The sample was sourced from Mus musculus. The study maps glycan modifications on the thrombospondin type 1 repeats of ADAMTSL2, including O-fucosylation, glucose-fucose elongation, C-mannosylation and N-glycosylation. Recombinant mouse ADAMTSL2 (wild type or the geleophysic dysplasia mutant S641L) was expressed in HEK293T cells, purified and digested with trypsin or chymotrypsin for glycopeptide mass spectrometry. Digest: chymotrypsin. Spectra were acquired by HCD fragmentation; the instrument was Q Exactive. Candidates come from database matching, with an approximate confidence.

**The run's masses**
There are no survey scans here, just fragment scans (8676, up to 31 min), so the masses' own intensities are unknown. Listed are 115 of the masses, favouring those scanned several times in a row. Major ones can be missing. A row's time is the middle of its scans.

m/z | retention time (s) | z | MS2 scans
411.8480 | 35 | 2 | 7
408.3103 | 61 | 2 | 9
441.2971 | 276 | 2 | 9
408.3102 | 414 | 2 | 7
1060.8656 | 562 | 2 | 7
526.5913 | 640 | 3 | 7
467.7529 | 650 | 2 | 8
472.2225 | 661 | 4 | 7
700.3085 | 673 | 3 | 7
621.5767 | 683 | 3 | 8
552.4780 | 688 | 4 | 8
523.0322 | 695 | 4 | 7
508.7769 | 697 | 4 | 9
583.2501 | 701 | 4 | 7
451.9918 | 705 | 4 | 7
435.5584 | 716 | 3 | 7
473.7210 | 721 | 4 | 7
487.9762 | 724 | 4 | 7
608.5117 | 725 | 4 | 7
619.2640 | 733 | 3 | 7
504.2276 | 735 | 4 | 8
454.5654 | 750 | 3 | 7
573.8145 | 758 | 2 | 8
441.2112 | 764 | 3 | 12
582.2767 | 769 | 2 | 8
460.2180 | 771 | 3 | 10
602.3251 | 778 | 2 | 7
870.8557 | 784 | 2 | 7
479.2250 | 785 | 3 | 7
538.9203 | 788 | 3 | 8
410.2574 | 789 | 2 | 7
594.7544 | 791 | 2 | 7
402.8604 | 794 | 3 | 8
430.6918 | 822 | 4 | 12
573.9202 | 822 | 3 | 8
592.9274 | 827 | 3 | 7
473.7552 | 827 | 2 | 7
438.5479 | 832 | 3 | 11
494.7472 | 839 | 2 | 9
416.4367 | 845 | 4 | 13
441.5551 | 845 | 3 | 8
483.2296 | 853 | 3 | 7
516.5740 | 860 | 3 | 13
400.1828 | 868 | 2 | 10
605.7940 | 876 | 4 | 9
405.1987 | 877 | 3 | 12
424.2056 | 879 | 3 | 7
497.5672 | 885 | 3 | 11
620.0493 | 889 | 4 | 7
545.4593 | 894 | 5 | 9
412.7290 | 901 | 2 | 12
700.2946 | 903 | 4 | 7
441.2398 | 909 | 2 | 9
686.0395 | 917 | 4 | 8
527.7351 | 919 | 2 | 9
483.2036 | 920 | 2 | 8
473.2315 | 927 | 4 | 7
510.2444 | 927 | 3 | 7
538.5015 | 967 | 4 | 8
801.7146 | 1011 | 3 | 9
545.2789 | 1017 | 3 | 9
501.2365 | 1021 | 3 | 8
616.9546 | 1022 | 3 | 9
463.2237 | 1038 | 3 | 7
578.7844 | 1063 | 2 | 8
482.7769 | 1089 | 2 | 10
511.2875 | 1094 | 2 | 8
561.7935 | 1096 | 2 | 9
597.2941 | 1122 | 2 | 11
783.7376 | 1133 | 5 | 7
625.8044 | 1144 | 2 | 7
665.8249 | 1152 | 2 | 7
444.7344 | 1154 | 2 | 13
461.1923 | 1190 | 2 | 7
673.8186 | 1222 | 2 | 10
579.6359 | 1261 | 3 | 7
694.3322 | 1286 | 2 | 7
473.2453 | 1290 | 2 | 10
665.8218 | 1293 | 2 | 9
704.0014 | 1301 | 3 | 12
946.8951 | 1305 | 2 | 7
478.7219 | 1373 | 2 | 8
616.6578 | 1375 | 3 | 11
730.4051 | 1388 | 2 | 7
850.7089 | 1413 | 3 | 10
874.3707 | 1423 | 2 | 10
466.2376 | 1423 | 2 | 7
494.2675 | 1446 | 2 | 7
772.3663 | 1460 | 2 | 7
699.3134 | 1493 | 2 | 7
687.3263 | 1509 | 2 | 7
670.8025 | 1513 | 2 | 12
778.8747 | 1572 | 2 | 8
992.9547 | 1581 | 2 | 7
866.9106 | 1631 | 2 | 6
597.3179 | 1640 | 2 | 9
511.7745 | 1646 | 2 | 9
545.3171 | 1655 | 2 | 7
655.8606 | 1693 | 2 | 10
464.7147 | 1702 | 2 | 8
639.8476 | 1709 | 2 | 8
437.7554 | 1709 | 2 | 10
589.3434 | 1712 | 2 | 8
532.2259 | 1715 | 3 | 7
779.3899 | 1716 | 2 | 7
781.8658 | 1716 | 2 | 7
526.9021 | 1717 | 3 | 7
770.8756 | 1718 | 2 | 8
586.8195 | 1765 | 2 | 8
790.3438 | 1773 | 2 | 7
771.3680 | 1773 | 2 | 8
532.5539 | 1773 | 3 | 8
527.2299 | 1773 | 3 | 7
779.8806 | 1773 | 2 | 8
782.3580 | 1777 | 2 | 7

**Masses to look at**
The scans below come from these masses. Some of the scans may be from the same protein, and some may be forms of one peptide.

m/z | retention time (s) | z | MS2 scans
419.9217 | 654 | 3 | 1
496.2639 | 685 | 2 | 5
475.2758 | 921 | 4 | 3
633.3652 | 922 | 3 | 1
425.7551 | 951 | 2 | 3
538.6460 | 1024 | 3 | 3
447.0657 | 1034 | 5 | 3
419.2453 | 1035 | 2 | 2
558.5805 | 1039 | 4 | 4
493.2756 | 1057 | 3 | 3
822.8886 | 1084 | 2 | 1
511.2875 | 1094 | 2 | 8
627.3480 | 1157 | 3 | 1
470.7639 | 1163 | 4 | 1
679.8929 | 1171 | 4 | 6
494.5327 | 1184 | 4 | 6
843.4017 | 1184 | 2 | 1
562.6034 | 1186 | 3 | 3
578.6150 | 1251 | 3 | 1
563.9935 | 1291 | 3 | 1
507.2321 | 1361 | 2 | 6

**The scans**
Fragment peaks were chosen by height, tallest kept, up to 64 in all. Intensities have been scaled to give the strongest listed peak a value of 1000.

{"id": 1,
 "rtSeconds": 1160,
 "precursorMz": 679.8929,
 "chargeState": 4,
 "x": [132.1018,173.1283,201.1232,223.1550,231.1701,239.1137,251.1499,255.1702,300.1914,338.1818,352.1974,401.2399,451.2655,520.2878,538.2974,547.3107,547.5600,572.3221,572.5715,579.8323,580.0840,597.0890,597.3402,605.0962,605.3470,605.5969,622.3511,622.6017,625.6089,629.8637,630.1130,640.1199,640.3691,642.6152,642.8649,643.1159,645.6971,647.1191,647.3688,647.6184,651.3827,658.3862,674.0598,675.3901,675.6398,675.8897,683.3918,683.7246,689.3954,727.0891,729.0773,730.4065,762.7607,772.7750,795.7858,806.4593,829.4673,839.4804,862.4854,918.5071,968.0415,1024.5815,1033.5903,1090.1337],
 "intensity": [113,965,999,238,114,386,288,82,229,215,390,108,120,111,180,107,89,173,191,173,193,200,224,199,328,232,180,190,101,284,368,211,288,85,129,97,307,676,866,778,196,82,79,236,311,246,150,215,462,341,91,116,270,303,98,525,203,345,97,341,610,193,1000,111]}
Likeliest peptide: SLVTHIPAGARDIQIVERKKSADVL
ID confidence: 90%
Peak annotations:
- y19++, 1033.5903
- b2, 201.1232
- a2, 173.1283
- y22+++, 806.4593
- y19+++, 689.3954
- internal-THI, 352.1974
- internal-TH, 239.1137
- y23++++ isotope, 630.1130
- y23+++, 839.4804
- y20+++, 727.0891
- y22++++ isotope, 605.3470
- p-NH3++++, 675.6398
- y21+++, 772.7750
- internal-HI, 251.1499
- y23++++, 629.8637
- p-NH3++++ isotope, 675.8897
- internal-HI-CO, 223.1550
- p-H2O++++, 675.3901
- y22++++ 2nd isotope, 605.5969
- b3, 300.1914
- internal-VTH, 338.1818
- b23+++, 829.4673
- y22++++, 605.0962
- b6, 651.3827
- y19-H2O++, 1024.5815
- b5, 538.2974
- internal-LVTH, 451.2655
- b14++, 730.4065
- y2, 231.1701
- y1, 132.1018
- b5-H2O, 520.2878
- y20++, 1090.1337
- b4, 401.2399
- b24+++, 862.4854

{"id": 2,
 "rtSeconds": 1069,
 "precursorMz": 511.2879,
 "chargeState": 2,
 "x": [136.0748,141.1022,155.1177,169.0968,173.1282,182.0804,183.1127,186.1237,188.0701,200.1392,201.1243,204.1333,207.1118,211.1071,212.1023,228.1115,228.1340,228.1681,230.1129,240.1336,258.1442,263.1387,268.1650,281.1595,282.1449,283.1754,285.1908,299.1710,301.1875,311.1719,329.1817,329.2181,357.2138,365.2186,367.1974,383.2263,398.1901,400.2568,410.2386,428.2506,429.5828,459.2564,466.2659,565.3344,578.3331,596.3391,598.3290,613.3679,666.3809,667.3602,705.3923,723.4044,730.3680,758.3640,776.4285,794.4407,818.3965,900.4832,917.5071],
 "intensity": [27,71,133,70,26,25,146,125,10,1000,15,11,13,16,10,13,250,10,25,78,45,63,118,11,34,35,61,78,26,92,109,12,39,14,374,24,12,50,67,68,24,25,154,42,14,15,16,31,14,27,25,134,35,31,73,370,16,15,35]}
Likeliest peptide: NIAGTVVK(+57.02)Y
ID confidence: 90%
Peak annotations:
- a2, 200.1392
- y2, 367.1974
- y7, 794.4407
- b2, 228.1340
- y3, 466.2659
- internal-TV-H2O, 183.1127
- y6, 723.4044
- internal-AGTV, 329.1817
- internal-GTV-H2O, 240.1336
- b3, 299.1710
- y7-H2O, 776.4285
- internal-VK(+57.02), 285.1908
- internal-GTV, 258.1442
- y4, 565.3344
- internal-GTVV, 357.2138
- b3-NH3, 282.1449
- immonium Y, 136.0748
- internal-TV-CO, 173.1282
- y1, 182.0804
- internal-AGT, 230.1129
- y6-H2O, 705.3923
- b2-NH3, 211.1071
- internal-TV, 201.1243
- y5, 666.3809
- b3-H2O, 281.1595
- internal-AGT-H2O, 212.1023

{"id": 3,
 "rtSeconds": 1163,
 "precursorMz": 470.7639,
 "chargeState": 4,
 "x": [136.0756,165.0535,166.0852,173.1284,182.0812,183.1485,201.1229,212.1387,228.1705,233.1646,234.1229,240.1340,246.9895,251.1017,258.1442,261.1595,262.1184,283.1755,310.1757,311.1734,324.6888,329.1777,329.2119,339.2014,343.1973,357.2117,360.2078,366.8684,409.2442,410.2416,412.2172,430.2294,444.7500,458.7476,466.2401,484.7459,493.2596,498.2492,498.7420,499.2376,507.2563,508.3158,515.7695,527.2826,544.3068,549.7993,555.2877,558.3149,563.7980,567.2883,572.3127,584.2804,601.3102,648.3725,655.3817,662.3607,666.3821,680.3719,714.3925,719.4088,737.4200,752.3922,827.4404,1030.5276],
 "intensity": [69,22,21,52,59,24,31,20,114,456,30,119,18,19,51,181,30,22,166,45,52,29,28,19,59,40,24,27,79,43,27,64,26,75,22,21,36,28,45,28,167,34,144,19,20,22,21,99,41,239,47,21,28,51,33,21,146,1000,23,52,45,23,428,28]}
Likeliest peptide: KVDSPKNFNIAGTVVKY
ID confidence: 99%
Peak annotations:
- b9-NH3++, 507.2563
- y2, 310.1757
- y6, 666.3821
- b9++, 515.7695
- internal-GTV-H2O, 240.1340
- b2, 228.1705
- y3, 409.2442
- b8++, 458.7476
- immonium Y, 136.0756
- b4, 430.2294
- b3, 343.1973
- y1, 182.0812
- y7-H2O, 719.4088
- y6-H2O++, 324.6888
- y6-H2O, 648.3725
- internal-GTV, 258.1442
- b10++, 572.3127
- y7, 737.4200
- b10-NH3++, 563.7980
- internal-GTVV, 357.2117
- y4, 508.3158
- b6, 655.3817
- b9, 1030.5276
- internal-PKNFN, 601.3102
- b4-H2O, 412.2172
- y7-H2O++, 360.2078
- b7-NH3, 752.3922
- internal-PKNFNI, 714.3925
- b5, 527.2826

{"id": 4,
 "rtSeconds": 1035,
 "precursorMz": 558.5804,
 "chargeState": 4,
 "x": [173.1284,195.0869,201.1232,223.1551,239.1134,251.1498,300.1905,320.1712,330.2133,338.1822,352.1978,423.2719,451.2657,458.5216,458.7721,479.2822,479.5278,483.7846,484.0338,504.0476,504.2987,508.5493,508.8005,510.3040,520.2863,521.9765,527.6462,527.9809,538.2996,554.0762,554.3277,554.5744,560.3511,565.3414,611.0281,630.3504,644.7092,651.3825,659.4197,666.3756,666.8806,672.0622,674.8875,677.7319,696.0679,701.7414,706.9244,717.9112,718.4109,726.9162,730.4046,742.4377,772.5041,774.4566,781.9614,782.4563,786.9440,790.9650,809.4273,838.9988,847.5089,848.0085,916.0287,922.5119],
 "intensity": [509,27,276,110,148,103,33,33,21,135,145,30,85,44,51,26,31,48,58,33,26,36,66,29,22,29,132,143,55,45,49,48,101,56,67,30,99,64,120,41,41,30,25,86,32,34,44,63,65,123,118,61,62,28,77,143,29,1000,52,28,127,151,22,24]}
Relative to scan 1, this peptide measures about 485.25 Da lighter. Shared peaks include that scan's b2, b3, b5, b6 and b14++. Shifted by that mass, divided by the ion's charge: that scan's y19++ to 790.9650 (y14++ here), y19+++ to 527.6462 (y14+++ here), y20++ to 847.5089 (y15++ here), y20+++ to 565.3414 (y15+++ here), y21+++ to 611.0281 (y16+++ here).
Likeliest peptide: SLVTHIPAGARDIQIVERKK
ID confidence: 99%
Peak annotations:
- y14++, 790.9650
- a2, 173.1284
- b2, 201.1232
- y15++ isotope, 848.0085
- internal-TH, 239.1134
- internal-THI, 352.1978
- y14+++ isotope, 527.9809
- y14-NH3++, 782.4563
- internal-VTH, 338.1822
- y14+++, 527.6462
- y15++, 847.5089
- y5, 659.4197
- b14++, 730.4046
- internal-HI-CO, 223.1551
- internal-HI, 251.1498
- y4, 560.3511
- y17+++, 644.7092
- y18+++, 677.7319
- internal-LVTH, 451.2657
- y14-H2O++, 781.9614
- y16+++, 611.0281
- y18++++ isotope, 508.8005
- b6, 651.3825
- y6, 772.5041
- y13++, 742.4377
- y17++++ isotope, 484.0338
- y15+++, 565.3414
- b5, 538.2996
- p-NH3++++, 554.3277
- p-NH3++++ isotope, 554.5744
- y17++++, 483.7846
- p-H2O++++, 554.0762
- y12++, 706.9244
- b13++ isotope, 666.8806
- b13++, 666.3756
- y18++++, 508.5493
- b3, 300.1905
- internal-VTH-H2O, 320.1712
- b15++, 786.9440
- a5, 510.3040
- y15-NH3++, 838.9988
- b5-H2O, 520.2863
- y16++, 916.0287
- y5++, 330.2133

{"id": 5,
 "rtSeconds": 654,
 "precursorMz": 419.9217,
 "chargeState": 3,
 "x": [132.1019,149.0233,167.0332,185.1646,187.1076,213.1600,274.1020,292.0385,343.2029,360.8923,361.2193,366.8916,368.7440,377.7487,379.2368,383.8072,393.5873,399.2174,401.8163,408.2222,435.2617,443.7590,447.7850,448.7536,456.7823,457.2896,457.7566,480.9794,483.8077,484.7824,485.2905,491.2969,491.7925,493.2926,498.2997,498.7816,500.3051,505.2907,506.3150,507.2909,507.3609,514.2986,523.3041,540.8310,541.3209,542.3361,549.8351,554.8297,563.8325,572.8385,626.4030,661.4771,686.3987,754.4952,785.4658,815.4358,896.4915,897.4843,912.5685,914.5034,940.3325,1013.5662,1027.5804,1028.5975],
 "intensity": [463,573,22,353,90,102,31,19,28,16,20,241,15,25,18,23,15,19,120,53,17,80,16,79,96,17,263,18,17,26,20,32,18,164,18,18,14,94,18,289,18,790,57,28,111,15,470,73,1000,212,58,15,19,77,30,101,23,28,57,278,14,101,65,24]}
Likeliest peptide: IVERKKSADVL
ID confidence: 99%
Peak annotations:
- b10++, 563.8325
- b9++, 514.2986
- y1, 132.1019
- a2, 185.1646
- y10++, 572.8385
- b2, 213.1600
- b8++, 456.7823
- b9-H2O++, 505.2907
- b6, 754.4952
- b10-H2O++, 554.8297
- b9, 1027.5804
- b5, 626.4030
- y9++, 523.3041
- b8, 912.5685
- internal-SAD, 274.1020
- b6++, 377.7487
- b4, 498.2997
- b8-H2O++, 447.7850
- b6-H2O++, 368.7440

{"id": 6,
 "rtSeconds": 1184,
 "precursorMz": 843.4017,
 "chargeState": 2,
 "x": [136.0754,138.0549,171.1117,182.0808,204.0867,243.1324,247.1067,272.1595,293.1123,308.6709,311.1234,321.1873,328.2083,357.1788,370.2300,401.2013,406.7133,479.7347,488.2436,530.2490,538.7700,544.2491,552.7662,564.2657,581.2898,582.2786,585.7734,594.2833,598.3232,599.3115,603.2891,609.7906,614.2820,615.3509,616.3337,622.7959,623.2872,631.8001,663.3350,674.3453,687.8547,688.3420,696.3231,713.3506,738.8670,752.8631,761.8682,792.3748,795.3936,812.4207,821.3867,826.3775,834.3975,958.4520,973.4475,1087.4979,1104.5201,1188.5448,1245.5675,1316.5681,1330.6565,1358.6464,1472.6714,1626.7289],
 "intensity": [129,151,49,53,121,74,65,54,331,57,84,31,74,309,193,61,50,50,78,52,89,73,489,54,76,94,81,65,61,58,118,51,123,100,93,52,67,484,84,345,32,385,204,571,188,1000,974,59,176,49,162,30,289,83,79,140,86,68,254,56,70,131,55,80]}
Likeliest peptide: (+57.02)-RRPMDVYETGIEY
ID confidence: 90%
Peak annotations:
- b12++, 752.8631
- b5, 713.3506
- b8++, 552.7662
- b10++, 631.8001
- b11++, 688.3420
- y2-H2O, 293.1123
- p-H2O++, 834.3975
- b10-NH3, 1245.5675
- b5-NH3, 696.3231
- b2, 370.2300
- b6-NH3, 795.3936
- b8-NH3, 1087.4979
- b11-NH3, 1358.6464
- immonium Y, 136.0754
- b9++, 603.2891
- y5, 582.2786
- b8, 1104.5201
- y2, 311.1234
- b7-NH3, 958.4520
- y8, 973.4475
- b7++, 488.2436
- internal-IE, 243.1324
- b8-NH3++, 544.2491
- b9-NH3, 1188.5448
- b10-NH3++, 623.2872
- b9-H2O++, 594.2833
- internal-ETGI, 401.2013
- b4, 598.3232
- y11, 1316.5681
- y12, 1472.6714
- y5-H2O, 564.2657
- internal-TGI, 272.1595
- y1, 182.0808
- b10-H2O++, 622.7959
- b6++, 406.7133
- b7-NH3++, 479.7347
- internal-GI, 171.1117
- b6, 812.4207

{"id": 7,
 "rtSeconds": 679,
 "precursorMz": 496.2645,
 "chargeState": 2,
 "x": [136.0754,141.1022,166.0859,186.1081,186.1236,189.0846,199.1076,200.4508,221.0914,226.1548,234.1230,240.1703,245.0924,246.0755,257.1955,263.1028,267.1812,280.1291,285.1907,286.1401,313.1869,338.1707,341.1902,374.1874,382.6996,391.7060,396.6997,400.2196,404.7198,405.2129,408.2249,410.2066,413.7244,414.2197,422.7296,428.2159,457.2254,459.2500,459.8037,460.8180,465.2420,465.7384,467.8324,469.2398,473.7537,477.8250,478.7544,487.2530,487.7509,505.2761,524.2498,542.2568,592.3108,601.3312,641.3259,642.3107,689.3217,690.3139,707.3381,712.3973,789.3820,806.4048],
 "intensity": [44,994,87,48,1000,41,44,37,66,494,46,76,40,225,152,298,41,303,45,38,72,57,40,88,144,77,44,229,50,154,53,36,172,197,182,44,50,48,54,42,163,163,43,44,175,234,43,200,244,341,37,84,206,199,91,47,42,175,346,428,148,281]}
Likeliest peptide: (+57.02)-KVDSPKNF
ID confidence: 65%
Other possibilities: K(+57.02)VDSPKNF - 25%
Peak annotations, assuming the first:
- b1, 186.1236
- internal-PK, 226.1548
- b6, 712.3973
- y6, 707.3381
- y4, 505.2761
- y2, 280.1291
- y2-NH3, 263.1028
- y7, 806.4048
- p-NH3++, 487.7509
- b3, 400.2196
- y5, 592.3108
- b4, 487.2530
- y6-NH3, 690.3139
- b7++, 413.7244
- b7-NH3++, 405.2129
- a2, 257.1955
- y7-NH3, 789.3820
- y1, 166.0859
- internal-SPK, 313.1869
- y3, 408.2249
- b7-H2O++, 404.7198
- b2, 285.1907
- b4-H2O, 469.2398
- internal-DSPK, 428.2159
- y6-H2O, 689.3217
- b2-H2O, 267.1812

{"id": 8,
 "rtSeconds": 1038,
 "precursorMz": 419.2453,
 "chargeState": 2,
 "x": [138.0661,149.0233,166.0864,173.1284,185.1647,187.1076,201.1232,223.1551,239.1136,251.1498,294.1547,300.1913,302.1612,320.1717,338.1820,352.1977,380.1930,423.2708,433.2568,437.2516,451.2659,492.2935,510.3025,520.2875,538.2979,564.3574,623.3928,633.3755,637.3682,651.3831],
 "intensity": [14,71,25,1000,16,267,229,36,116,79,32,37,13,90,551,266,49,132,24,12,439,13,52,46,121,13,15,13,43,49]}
Against scan 4, the neutral mass is about 1393.82 Da lighter. The peaks in common include scan 4's b2, b3, b5 and b6.
Likeliest peptide: SLVTHIPA
ID confidence: 99%
Peak annotations:
- a2, 173.1284
- internal-VTH, 338.1820
- internal-LVTH, 451.2659
- y2, 187.1076
- internal-THI, 352.1977
- b2, 201.1232
- b5, 538.2979
- internal-TH, 239.1136
- internal-VTH-H2O, 320.1717
- internal-HI, 251.1498
- a5, 510.3025
- b6, 651.3831
- b5-H2O, 520.2875
- y6, 637.3682
- b3, 300.1913
- internal-HI-CO, 223.1551
- b6-H2O, 633.3755
- y4, 437.2516

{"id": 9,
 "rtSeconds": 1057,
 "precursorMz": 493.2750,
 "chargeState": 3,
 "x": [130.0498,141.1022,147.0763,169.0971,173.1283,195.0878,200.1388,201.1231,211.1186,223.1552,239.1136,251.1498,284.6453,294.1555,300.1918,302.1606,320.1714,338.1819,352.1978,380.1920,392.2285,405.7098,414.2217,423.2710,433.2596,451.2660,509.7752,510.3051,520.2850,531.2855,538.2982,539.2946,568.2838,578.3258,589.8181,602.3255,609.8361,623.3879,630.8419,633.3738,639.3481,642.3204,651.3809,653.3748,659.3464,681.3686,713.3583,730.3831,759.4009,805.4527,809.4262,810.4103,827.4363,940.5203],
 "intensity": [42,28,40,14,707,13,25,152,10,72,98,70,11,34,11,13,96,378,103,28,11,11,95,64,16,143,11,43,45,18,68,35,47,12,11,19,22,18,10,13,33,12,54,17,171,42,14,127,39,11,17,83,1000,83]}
Against scan 8, this peptide measures about 640.33 Da heavier. Shared peaks include scan 8's b2, b3, b5 and b6. Moved by the same mass: that scan's y2 to 827.4363 (y8 here).
Likeliest peptide: SLVTHIPAGARDIQ
ID confidence: 99%
Peak annotations:
- y8, 827.4363
- a2, 173.1283
- internal-VTH, 338.1819
- y6, 659.3464
- b2, 201.1231
- internal-LVTH, 451.2660
- y7, 730.3831
- internal-THI, 352.1978
- internal-TH, 239.1136
- internal-VTH-H2O, 320.1714
- y8++, 414.2217
- y8-NH3, 810.4103
- y9, 940.5203
- internal-HI-CO, 223.1552
- internal-HI, 251.1498
- b5, 538.2982
- b6, 651.3809
- internal-PAGARD, 568.2838
- b5-H2O, 520.2850
- a5, 510.3051
- y1-NH3, 130.0498
- y1, 147.0763
- y10++, 539.2946
- y12++, 639.3481
- internal-PA-CO, 141.1022
- b12++, 609.8361
- y5, 602.3255
- y4, 531.2855
- a6, 623.3879
- y8-H2O, 809.4262
- y7-NH3, 713.3583
- internal-PA, 169.0971
- b6-H2O, 633.3738
- y6-NH3, 642.3204
- y11++, 589.8181
- b3, 300.1918
- y8-NH3++, 405.7098
- internal-TH-CO, 211.1186
- y12-NH3++, 630.8419

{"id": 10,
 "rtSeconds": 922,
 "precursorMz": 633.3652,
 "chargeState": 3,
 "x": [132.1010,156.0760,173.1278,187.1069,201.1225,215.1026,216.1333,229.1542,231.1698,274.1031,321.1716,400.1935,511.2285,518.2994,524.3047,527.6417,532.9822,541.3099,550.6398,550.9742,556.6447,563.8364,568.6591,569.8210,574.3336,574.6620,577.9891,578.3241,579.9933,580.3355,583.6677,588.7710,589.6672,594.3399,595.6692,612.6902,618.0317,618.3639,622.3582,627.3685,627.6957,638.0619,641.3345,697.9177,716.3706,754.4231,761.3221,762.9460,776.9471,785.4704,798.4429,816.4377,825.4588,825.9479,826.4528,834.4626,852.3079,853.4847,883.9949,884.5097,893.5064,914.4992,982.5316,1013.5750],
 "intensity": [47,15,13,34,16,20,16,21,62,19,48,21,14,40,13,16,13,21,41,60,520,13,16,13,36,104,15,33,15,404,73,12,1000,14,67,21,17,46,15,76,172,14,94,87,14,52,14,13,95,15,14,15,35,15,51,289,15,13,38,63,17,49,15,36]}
Relative to scan 5, the neutral mass is about 640.33 Da heavier. Shared peaks include scan 5's y1. Moved by the same mass, divided by the ion's charge: scan 5's b2 to 853.4847 (b8 here), b6++ to 697.9177 (b12++ here), b8++ to 776.9471 (b14++ here), b9++ to 834.4626 (b15++ here), b10++ to 883.9949 (b16++ here).
Likeliest peptide: GARDIQIVERKKSADVL
ID confidence: 99%
Peak annotations:
- b15++, 834.4626
- p-NH3+++, 627.6957
- b14++, 776.9471
- b6, 641.3345
- b12++, 697.9177
- p-H2O+++, 627.3685
- y2, 231.1698
- b7, 754.4231
- b6++, 321.1716
- y1, 132.1010
- b16++, 883.9949
- b15-H2O++, 825.4588
- b4, 400.1935
- internal-SAD, 274.1031
- b15-NH3++, 825.9479
- b9, 982.5316
- b8, 853.4847
- y10-H2O++, 563.8364
- b10++, 569.8210

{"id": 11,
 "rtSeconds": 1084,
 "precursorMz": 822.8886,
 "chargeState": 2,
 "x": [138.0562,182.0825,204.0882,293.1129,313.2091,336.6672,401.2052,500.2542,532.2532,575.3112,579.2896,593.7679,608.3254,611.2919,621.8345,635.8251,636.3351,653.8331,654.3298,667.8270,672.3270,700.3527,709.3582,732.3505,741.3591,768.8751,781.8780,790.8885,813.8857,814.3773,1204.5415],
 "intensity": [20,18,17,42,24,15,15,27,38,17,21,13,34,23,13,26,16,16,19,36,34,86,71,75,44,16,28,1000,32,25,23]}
Compared with scan 6, this peptide measures about 41.03 Da lighter. Recurring here: that scan's y1. Moved by the same mass, divided by the ion's charge: that scan's b5 to 672.3270, b8++ to 532.2532, b10++ to 611.2919, b11++ to 667.8270, b12++ to 732.3505.
Likeliest peptide: RRPM(+15.99)DVYETGIEY
ID confidence: 98%
Peak annotations:
- p-CH4SO++, 790.8885
- b12++, 732.3505
- y2-H2O, 293.1129
- b8++, 532.2532
- b11++, 667.8270
- b5-CH4SO, 608.3254
- b5, 672.3270
- p-H2O++, 813.8857
- p-NH3++, 814.3773
- b2, 313.2091
- b10-NH3, 1204.5415
- b10++, 611.2919
- y1, 182.0825

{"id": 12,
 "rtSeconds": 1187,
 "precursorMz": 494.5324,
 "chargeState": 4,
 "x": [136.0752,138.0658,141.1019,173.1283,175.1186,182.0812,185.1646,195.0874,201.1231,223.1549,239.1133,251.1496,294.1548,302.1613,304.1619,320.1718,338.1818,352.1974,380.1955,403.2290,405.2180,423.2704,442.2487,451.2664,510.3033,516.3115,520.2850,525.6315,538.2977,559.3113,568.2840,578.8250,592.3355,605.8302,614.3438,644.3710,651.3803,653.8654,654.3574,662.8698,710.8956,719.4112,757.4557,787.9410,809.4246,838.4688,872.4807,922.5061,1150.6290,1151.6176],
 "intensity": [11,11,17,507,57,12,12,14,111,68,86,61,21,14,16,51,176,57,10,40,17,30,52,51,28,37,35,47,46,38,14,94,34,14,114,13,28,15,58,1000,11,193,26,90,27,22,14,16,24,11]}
Compared with scan 4, the neutral mass is about 256.19 Da lighter. The peaks in common include that scan's b2, b5 and b6. Moved by the same mass, divided by the ion's charge: that scan's y4 to 304.1619 (y2 here), y5 to 403.2290 (y3 here), y6 to 516.3115 (y4 here), y12++ to 578.8250 (y10++ here), y13++ to 614.3438 (y11++ here).
Likeliest peptide: SLVTHIPAGARDIQIVER
ID confidence: 99%
Peak annotations:
- y12++, 662.8698
- a2, 173.1283
- y13++, 719.4112
- internal-VTH, 338.1818
- y11++, 614.3438
- b2, 201.1231
- y10++, 578.8250
- y14++, 787.9410
- internal-TH, 239.1133
- internal-HI-CO, 223.1549
- internal-HI, 251.1496
- y12-NH3++, 654.3574
- y1, 175.1186
- internal-THI, 352.1974
- y12+++, 442.2487
- internal-VTH-H2O, 320.1718
- internal-LVTH, 451.2664
- y14+++, 525.6315
- b5, 538.2977
- y3, 403.2290
- y15+++, 559.3113
- y4, 516.3115
- b5-H2O, 520.2850
- y16+++, 592.3355
- a5, 510.3033
- b6, 651.3803
- y6, 757.4557
- y15++, 838.4688
- y2, 304.1619
- y12-H2O++, 653.8654
- internal-PAGARD, 568.2840
- y11-NH3++, 605.8302
- y7, 872.4807
- y5, 644.3710
- y13-NH3++, 710.8956

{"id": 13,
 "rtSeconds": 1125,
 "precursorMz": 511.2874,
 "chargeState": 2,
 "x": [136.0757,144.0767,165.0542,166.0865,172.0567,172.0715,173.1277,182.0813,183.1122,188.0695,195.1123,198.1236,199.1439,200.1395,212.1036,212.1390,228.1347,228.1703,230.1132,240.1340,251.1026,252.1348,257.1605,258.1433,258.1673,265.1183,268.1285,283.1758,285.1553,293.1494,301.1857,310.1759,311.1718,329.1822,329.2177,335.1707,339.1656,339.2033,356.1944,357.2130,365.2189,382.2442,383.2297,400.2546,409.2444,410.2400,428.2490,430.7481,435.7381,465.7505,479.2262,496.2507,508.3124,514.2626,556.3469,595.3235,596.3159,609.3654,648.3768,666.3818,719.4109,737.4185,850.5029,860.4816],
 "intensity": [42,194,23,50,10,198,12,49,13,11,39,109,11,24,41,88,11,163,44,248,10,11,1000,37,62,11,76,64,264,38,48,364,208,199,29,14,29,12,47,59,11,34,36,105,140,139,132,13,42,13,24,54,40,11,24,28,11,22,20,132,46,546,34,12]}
Relative to scan 3, the neutral mass is about 858.47 Da lighter. Recurring here: scan 3's y1, y2, y3, y4, y6 and y7.
Likeliest peptide: (+57.02)-NIAGTVVKY
ID confidence: 85%
Peak annotations:
- a2, 257.1605
- y7, 737.4185
- y2, 310.1759
- b2, 285.1553
- internal-GTV-H2O, 240.1340
- internal-AGTV, 329.1822
- b1, 172.0715
- a1, 144.0767
- internal-VK, 228.1703
- y3, 409.2444
- y6, 666.3818
- b2-NH3, 268.1285
- internal-GTVV, 357.2130
- b5-H2O, 496.2507
- y1, 182.0813
- b3, 356.1944
- y7-H2O, 719.4109
- internal-AGT, 230.1132
- immonium Y, 136.0757
- internal-AGT-H2O, 212.1036
- y4, 508.3124
- y2-NH3, 293.1494
- internal-GTV, 258.1433
- y8, 850.5029
- b3-NH3, 339.1656
- b6-H2O, 595.3235
- y5, 609.3654
- y6-H2O, 648.3768
- b5, 514.2626
- internal-VV, 199.1439

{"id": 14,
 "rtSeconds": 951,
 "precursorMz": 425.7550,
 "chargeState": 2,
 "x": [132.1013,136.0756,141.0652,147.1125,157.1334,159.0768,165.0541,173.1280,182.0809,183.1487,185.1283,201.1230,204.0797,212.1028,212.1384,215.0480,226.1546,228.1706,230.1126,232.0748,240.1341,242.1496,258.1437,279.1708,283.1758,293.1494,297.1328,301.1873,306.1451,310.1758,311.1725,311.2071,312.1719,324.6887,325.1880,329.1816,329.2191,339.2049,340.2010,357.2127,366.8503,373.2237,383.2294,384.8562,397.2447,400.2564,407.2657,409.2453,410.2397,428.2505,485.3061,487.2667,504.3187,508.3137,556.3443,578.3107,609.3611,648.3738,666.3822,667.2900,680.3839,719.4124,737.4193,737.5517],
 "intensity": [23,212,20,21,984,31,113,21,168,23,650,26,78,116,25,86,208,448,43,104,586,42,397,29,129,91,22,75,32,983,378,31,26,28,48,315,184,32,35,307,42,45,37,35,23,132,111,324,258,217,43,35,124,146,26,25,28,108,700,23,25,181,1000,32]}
Compared with scan 13, the neutral mass is about 171.06 Da lighter. The peaks in common include that scan's y1, y2, y3, y4, y5, y6 and y7. Shifted by that mass: scan 13's b3 to 185.1283 (b2 here).
Likeliest peptide: IAGTVVKY
ID confidence: 99%
Peak annotations:
- y7, 737.4193
- a2, 157.1334
- y2, 310.1758
- y6, 666.3822
- b2, 185.1283
- internal-GTV-H2O, 240.1341
- internal-VK, 228.1706
- internal-GTV, 258.1437
- y3, 409.2453
- internal-AGTV, 329.1816
- internal-GTVV, 357.2127
- immonium Y, 136.0756
- y7-H2O, 719.4124
- y1, 182.0809
- y4, 508.3137
- internal-AGT-H2O, 212.1028
- y6-H2O, 648.3738
- y2-NH3, 293.1494
- b4-H2O, 325.1880
- internal-AGT, 230.1126
- b3, 242.1496
- internal-GT, 159.0768
- y6-H2O++, 324.6887
- y5, 609.3611
- internal-TV, 201.1230
- internal-TV-CO, 173.1280
- internal-GT-H2O, 141.0652

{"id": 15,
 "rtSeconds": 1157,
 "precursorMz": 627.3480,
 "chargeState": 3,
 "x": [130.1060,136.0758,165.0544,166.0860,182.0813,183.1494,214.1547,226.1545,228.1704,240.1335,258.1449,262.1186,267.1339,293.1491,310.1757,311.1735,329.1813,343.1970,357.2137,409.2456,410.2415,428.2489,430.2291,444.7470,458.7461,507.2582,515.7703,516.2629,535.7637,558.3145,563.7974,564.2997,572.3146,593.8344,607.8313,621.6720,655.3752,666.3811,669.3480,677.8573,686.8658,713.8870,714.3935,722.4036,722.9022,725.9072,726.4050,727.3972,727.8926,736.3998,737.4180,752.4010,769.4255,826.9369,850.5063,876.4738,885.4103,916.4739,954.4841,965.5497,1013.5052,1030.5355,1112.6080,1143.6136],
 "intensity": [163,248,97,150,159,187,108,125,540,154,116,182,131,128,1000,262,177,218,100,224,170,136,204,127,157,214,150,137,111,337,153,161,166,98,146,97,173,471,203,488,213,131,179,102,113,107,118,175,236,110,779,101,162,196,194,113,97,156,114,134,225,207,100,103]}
The same neutral mass as scan 3, at another charge and at about the same time. Recurring here: scan 3's b9, b9++, b10++, y1, y2, y3, y6 and y7.
Likeliest peptide: KVDSPKNFNIAGTVVKY
ID confidence: 99%
Peak annotations:
- y2, 310.1757
- y7, 737.4180
- b2, 228.1704
- b13-H2O++, 677.8573
- y6, 666.3811
- immonium Y, 136.0758
- b14-NH3++, 727.8926
- b9-NH3, 1013.5052
- y3, 409.2456
- b3, 343.1970
- b9-NH3++, 507.2582
- b13++, 686.8658
- b9, 1030.5355
- b4, 430.2291
- y15++, 826.9369
- y8, 850.5063
- internal-NF, 262.1186
- internal-PKNFNI, 714.3935
- internal-AGTV, 329.1813
- b14-H2O++, 727.3972
- b6, 655.3752
- b10++, 572.3146
- b7, 769.4255
- b10-NH3++ isotope, 564.2997
- y1, 182.0813
- b8++, 458.7461
- internal-GTV-H2O, 240.1335
- b10-NH3++, 563.7974
- b9++, 515.7703
- b11++, 607.8313
- y2-NH3, 293.1491
- internal-PK, 226.1545
- y13++ isotope, 726.4050
- internal-GTV, 258.1449
- y16++, 876.4738
- b14++, 736.3998
- y13++, 725.9072
- b10, 1143.6136
- b7-NH3, 752.4010
- internal-GTVV, 357.2137
- p-NH3+++, 621.6720

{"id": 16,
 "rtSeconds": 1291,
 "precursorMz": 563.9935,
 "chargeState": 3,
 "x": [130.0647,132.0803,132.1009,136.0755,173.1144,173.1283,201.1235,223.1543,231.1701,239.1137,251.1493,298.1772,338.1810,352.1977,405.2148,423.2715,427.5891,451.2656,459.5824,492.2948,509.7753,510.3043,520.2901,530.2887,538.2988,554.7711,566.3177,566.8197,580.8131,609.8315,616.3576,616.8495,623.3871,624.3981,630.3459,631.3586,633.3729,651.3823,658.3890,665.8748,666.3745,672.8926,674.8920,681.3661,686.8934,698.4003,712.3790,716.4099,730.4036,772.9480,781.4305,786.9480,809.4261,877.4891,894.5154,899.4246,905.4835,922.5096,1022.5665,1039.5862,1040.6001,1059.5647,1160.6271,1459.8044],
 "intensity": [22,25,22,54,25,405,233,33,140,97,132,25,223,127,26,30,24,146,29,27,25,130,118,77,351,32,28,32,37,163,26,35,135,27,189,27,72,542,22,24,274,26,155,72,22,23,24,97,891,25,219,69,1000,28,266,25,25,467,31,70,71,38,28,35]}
Relative to scan 9, the neutral mass is about 212.16 Da heavier. The peaks in common include that scan's b2, b5, b6 and b12++. Moved by the same mass: that scan's y8 to 1039.5862 (y10 here).
Likeliest peptide: SLVTHIPAGARDIQIV
ID confidence: 90%
Peak annotations:
- b14++, 730.4036
- b6, 651.3823
- a2, 173.1283
- b5, 538.2988
- b13++, 666.3745
- b2, 201.1235
- internal-VTH, 338.1810
- b12++, 609.8315
- internal-LVTH, 451.2656
- y2, 231.1701
- a6, 623.3871
- internal-HI, 251.1493
- a5, 510.3043
- internal-THI, 352.1977
- internal-TH, 239.1137
- b6-H2O, 633.3729
- y10, 1039.5862
- b15++, 786.9480
- b14, 1459.8044
- internal-HI-CO, 223.1543
- y10-NH3, 1022.5665
- y13-H2O++, 686.8934

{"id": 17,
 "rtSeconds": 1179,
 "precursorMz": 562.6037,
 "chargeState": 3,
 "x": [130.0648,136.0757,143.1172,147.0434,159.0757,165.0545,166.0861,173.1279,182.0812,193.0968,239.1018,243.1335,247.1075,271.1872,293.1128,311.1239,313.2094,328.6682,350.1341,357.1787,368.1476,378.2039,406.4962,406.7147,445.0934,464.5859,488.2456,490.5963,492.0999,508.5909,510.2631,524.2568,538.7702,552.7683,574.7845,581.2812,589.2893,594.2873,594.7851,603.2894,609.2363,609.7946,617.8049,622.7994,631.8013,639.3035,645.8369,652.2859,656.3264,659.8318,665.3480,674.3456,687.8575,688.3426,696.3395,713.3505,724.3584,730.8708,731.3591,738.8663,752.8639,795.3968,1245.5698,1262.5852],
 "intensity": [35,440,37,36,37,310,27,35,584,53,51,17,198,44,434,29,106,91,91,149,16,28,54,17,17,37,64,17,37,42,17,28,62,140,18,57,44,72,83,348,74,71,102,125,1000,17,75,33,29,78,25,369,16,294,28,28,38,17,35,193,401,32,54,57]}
Likeliest peptide: RRPM(+57.02)DVYETGIEY
ID confidence: 35%
Other possibilities: RRPMD(+57.02)VYETGIEY - 30%
Peak annotations, assuming the first:
- b10++, 631.8013
- y1, 182.0812
- immonium Y, 136.0757
- y2-H2O, 293.1128
- b12++, 752.8639
- b9++, 603.2894
- b11++, 688.3426
- b5++, 357.1787
- b8++, 552.7683
- b10-H2O++, 622.7994
- b2, 313.2094
- b9-H2O++ isotope, 594.7851
- b9-H2O++, 594.2873
- b7++, 488.2456
- b10, 1262.5852
- b10-NH3, 1245.5698
- internal-TG, 159.0757
- b6-NH3, 795.3968
- y2, 311.1239
- b5, 713.3505
- b6++, 406.7147
- internal-IE, 243.1335

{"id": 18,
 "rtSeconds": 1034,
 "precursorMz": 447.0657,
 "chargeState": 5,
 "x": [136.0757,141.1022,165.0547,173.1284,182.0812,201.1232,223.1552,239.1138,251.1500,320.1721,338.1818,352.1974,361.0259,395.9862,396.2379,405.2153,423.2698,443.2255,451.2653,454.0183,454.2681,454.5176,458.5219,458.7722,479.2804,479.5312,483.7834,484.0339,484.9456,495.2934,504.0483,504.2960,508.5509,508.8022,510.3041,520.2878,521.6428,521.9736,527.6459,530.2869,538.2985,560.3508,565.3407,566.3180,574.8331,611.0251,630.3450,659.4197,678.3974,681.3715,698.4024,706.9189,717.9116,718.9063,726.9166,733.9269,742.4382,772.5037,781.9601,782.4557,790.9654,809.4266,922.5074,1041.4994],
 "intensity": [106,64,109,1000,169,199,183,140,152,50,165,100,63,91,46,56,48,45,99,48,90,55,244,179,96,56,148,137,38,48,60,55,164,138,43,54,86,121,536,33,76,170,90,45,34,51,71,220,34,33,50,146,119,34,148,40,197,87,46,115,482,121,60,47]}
Same neutral mass as scan 4, in a different charge state and at about the same time. Recurring here: that scan's y5, y6, y12++, y13++, y14++, y14+++, y15+++ and y16+++.
Likeliest peptide: SLVTHIPAGARDIQIVERKK
ID confidence: 99%
Peak annotations:
- a2, 173.1284
- y14+++, 527.6459
- y14++, 790.9654
- y5, 659.4197
- b2, 201.1232
- y13++, 742.4382
- internal-HI-CO, 223.1552
- y4, 560.3508
- internal-VTH, 338.1818
- internal-HI, 251.1500
- y12++, 706.9189
- internal-TH, 239.1138
- y14-NH3++, 782.4557
- internal-THI, 352.1974
- internal-LVTH, 451.2653
- y15+++, 565.3407
- y6, 772.5037
- b5, 538.2985
- b5-H2O, 520.2878
- y16+++, 611.0251
- y12-NH3++, 698.4024
- internal-VTH-H2O, 320.1721
- y13+++, 495.2934
- y14-H2O++, 781.9601
- a5, 510.3041
- y13-NH3++, 733.9269

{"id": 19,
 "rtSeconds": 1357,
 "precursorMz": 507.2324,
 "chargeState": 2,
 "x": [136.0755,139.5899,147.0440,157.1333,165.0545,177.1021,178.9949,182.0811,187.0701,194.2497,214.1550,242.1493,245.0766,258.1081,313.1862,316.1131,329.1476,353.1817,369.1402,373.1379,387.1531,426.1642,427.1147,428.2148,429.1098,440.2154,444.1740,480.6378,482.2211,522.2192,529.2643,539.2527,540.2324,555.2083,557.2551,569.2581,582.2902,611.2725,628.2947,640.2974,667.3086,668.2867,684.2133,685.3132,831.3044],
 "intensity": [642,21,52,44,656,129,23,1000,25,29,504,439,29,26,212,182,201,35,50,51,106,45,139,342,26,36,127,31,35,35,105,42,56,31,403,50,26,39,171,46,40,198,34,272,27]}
Likeliest peptide: (+57.02)-ALADEAGFY
ID confidence: 75%
Peak annotations:
- y1, 182.0811
- immonium Y, 136.0755
- a2, 214.1550
- b2, 242.1493
- b5, 557.2551
- b4, 428.2148
- b7, 685.3132
- b3, 313.1862
- y2, 329.1476
- internal-ADE, 316.1131
- b6, 628.2947
- internal-ADEA, 387.1531
- a5, 529.2643
- b7-H2O, 667.3086
- internal-DE, 245.0766
- internal-EAG, 258.1081
- internal-AD, 187.0701

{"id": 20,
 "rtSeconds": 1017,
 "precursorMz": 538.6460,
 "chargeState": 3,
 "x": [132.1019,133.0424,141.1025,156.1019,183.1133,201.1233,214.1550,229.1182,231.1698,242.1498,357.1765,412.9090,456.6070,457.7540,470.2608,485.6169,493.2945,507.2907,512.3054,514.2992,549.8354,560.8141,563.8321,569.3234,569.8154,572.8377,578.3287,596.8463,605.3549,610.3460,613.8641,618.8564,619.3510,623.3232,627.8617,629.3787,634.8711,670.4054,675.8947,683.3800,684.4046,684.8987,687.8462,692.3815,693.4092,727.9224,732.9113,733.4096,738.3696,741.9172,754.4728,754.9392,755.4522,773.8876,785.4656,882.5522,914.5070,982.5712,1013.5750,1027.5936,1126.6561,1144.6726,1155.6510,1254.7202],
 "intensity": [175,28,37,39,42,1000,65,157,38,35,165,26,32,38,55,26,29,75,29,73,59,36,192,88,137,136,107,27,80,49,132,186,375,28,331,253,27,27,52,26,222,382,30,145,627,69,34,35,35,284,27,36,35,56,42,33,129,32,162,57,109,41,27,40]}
Compared with scan 10, the neutral mass is about 284.16 Da lighter. Shared peaks include that scan's y1 and y2. Moved by the same mass, divided by the ion's charge: that scan's b6 to 357.1765 (b3 here), b7 to 470.2608 (b4 here), b8 to 569.3234 (b5 here), b14++ to 634.8711 (b11++ here), b15++ to 692.3815 (b12++ here).
Likeliest peptide: DIQIVERKKSADVL
ID confidence: 99%
Peak annotations:
- a2, 201.1233
- y12++, 693.4092
- y12-NH3++, 684.8987
- b13++, 741.9172
- y11++, 629.3787
- y12-H2O++, 684.4046
- y10-H2O++, 563.8321
- y1, 132.1019
- b3, 357.1765
- b2, 229.1182
- b12++, 692.3815
- y10++, 572.8377
- y10-H2O, 1126.6561
- b5, 569.3234
- y9-H2O++, 514.2992
- internal-IQ-CO, 214.1550
- y9-H2O, 1027.5936
- b4, 470.2608
- y10, 1144.6726
- y2, 231.1698
- internal-IQ, 242.1498
- b13-NH3++, 733.4096
- b13-H2O++, 732.9113
- b8, 982.5712
- b11++, 634.8711
- b12-H2O++, 683.3800

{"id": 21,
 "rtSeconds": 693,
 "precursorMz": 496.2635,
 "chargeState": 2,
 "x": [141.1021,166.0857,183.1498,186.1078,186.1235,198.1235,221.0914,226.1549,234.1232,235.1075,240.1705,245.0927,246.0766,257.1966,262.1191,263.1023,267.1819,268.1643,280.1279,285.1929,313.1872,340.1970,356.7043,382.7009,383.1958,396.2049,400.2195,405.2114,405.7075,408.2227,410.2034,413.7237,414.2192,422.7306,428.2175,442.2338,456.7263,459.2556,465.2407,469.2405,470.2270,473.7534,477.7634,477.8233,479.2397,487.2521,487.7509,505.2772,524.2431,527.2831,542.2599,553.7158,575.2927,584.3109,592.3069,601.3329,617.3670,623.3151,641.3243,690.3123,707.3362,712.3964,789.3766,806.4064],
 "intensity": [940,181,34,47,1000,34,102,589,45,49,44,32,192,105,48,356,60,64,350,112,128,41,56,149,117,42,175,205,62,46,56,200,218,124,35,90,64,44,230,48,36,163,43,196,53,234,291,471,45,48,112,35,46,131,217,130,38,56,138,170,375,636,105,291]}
Likeliest peptide: (+57.02)-KVDSPKNF
ID confidence: 80%
Other possibilities: K(+57.02)VDSPKNF - 10%
Peak annotations, assuming the first:
- b1, 186.1235
- b6, 712.3964
- internal-PK, 226.1549
- y4, 505.2772
- y6, 707.3362
- y2-NH3, 263.1023
- y2, 280.1279
- p-NH3++, 487.7509
- y7, 806.4064
- b4, 487.2521
- y5, 592.3069
- b7-NH3++, 405.2114
- b7++, 413.7237
- y1, 166.0857
- b3, 400.2195
- y6-NH3, 690.3123
- b5, 584.3109
- internal-SPK, 313.1872
- b3-NH3, 383.1958
- b2, 285.1929
- y7-NH3, 789.3766
- a2, 257.1966
- b2-NH3, 268.1643
- b2-H2O, 267.1819
- b6++, 356.7043
- b4-H2O, 469.2405
- y2-H2O, 262.1191
- y3, 408.2227
- a4, 459.2556
- internal-PKN, 340.1970
- b4-NH3, 470.2270
- internal-DSPK, 428.2175

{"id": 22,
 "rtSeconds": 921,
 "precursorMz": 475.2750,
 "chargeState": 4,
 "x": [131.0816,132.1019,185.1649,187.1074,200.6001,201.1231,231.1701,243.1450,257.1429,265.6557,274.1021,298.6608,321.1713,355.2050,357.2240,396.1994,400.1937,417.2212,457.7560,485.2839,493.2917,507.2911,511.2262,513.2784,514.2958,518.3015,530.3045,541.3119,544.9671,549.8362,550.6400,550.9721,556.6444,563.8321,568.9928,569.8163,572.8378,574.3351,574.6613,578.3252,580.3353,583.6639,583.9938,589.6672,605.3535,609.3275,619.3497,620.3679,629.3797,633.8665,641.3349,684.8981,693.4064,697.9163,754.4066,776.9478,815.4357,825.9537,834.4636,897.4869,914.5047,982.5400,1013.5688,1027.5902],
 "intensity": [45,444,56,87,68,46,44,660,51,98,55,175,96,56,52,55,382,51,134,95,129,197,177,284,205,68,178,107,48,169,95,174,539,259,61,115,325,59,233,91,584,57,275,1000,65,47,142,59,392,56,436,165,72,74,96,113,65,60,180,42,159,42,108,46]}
The same neutral mass as scan 10, at another charge and at about the same time. Recurring here: that scan's b6++, b9, b10++, b12++, b14++, b15++, y1 and y2.
Likeliest peptide: GARDIQIVERKKSADVL
ID confidence: 99%
Peak annotations:
- b16+++, 589.6672
- b15+++, 556.6444
- y1, 132.1019
- b6, 641.3349
- y11++, 629.3797
- b4, 400.1937
- y10++, 572.8378
- b5, 513.2784
- y10-H2O++, 563.8321
- y9-H2O++, 514.2958
- b15++, 834.4636
- y12-NH3++, 684.8981
- b10++, 569.8163
- b14++, 776.9478
- b6++, 321.1713
- a5, 485.2839
- b12++, 697.9163
- y12++, 693.4064
- b14+++, 518.3015
- b4++, 200.6001
- b15-NH3++, 825.9537
- y11-H2O++, 620.3679
- b11++, 633.8665
- internal-SAD, 274.1021
- b5++, 257.1429
- y9-H2O, 1027.5902
- y2, 231.1701
- b9, 982.5400

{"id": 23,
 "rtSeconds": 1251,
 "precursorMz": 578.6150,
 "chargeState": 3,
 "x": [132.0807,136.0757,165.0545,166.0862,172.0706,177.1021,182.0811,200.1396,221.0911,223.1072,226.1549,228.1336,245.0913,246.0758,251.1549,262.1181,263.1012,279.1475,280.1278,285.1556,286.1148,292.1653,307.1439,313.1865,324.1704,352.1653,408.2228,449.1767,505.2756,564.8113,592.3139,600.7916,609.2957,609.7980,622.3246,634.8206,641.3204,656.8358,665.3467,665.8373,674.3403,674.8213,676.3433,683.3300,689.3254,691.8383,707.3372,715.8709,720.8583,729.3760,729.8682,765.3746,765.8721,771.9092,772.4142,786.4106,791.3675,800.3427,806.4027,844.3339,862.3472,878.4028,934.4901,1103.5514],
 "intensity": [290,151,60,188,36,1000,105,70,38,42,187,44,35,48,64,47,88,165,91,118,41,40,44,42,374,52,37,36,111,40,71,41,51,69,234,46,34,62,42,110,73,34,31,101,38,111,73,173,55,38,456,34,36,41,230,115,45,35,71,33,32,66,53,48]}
Likeliest peptide: (+57.02)-FFNGNYKVDSPKNF
ID confidence: 85%
Peak annotations:
- a1, 177.1021
- a2, 324.1704
- y1, 166.0862
- internal-PK, 226.1549
- immonium Y, 136.0757
- y12++, 691.8383
- y4, 505.2756
- y12-NH3++, 683.3300
- y2, 280.1278
- y2-NH3, 263.1012
- y6, 707.3372
- y5, 592.3139
- y7, 806.4027
- y8, 934.4901
- b2, 352.1653
- y2-H2O, 262.1181
- y11++, 634.8206
- internal-SPK, 313.1865
- internal-NGN, 286.1148
- internal-YK, 292.1653
- y6-H2O, 689.3254
- y3, 408.2228
- internal-NG, 172.0706
- b3-NH3, 449.1767
- y13++ isotope, 765.8721
- b6, 800.3427
- y13++, 765.3746

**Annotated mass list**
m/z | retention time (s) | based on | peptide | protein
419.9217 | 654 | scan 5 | IVERKKSADVL | Adamtsl2
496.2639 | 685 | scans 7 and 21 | (+57.02)-KVDSPKNF (site uncertain) | Adamtsl2
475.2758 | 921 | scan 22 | GARDIQIVERKKSADVL | Adamtsl2
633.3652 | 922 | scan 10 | GARDIQIVERKKSADVL | Adamtsl2
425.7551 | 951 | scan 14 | IAGTVVKY | Adamtsl2
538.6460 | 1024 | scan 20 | DIQIVERKKSADVL | Adamtsl2
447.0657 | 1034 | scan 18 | SLVTHIPAGARDIQIVERKK | Adamtsl2
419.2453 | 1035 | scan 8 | SLVTHIPA | Adamtsl2
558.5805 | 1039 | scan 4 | SLVTHIPAGARDIQIVERKK | Adamtsl2
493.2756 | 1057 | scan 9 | SLVTHIPAGARDIQ | Adamtsl2
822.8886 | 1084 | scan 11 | RRPM(+15.99)DVYETGIEY | Adamtsl2
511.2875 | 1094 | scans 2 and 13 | NIAGTVVK(+57.02)Y | Adamtsl2
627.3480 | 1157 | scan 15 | KVDSPKNFNIAGTVVKY | Adamtsl2
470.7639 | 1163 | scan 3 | KVDSPKNFNIAGTVVKY | Adamtsl2
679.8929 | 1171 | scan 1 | SLVTHIPAGARDIQIVERKKSADVL | Adamtsl2
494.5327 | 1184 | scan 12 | SLVTHIPAGARDIQIVER | Adamtsl2
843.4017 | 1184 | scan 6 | (+57.02)-RRPMDVYETGIEY | Adamtsl2
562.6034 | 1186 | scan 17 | RRPM(+57.02)DVYETGIEY (only a guess) | Adamtsl2, if the peptide is right
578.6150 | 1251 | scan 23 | (+57.02)-FFNGNYKVDSPKNF | Adamtsl2
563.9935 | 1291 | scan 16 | SLVTHIPAGARDIQIV | Adamtsl2
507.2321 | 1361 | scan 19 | (+57.02)-ALADEAGFY (uncertain) | Adamtsl2, if the peptide is right

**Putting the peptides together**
- Scans 1, 2, 3, 4, 5, 6, 7, 8, 9, 10, 11, 12, 13, 14, 15, 16, 18, 20, 21, 22 and 23: 15 peptides of ADAMTS-like protein 2 (Adamtsl2, Q7TSK7). These scans cover residues 230-254 and 264-299 of its 957 residues. Scans 17 and 19 may belong here too.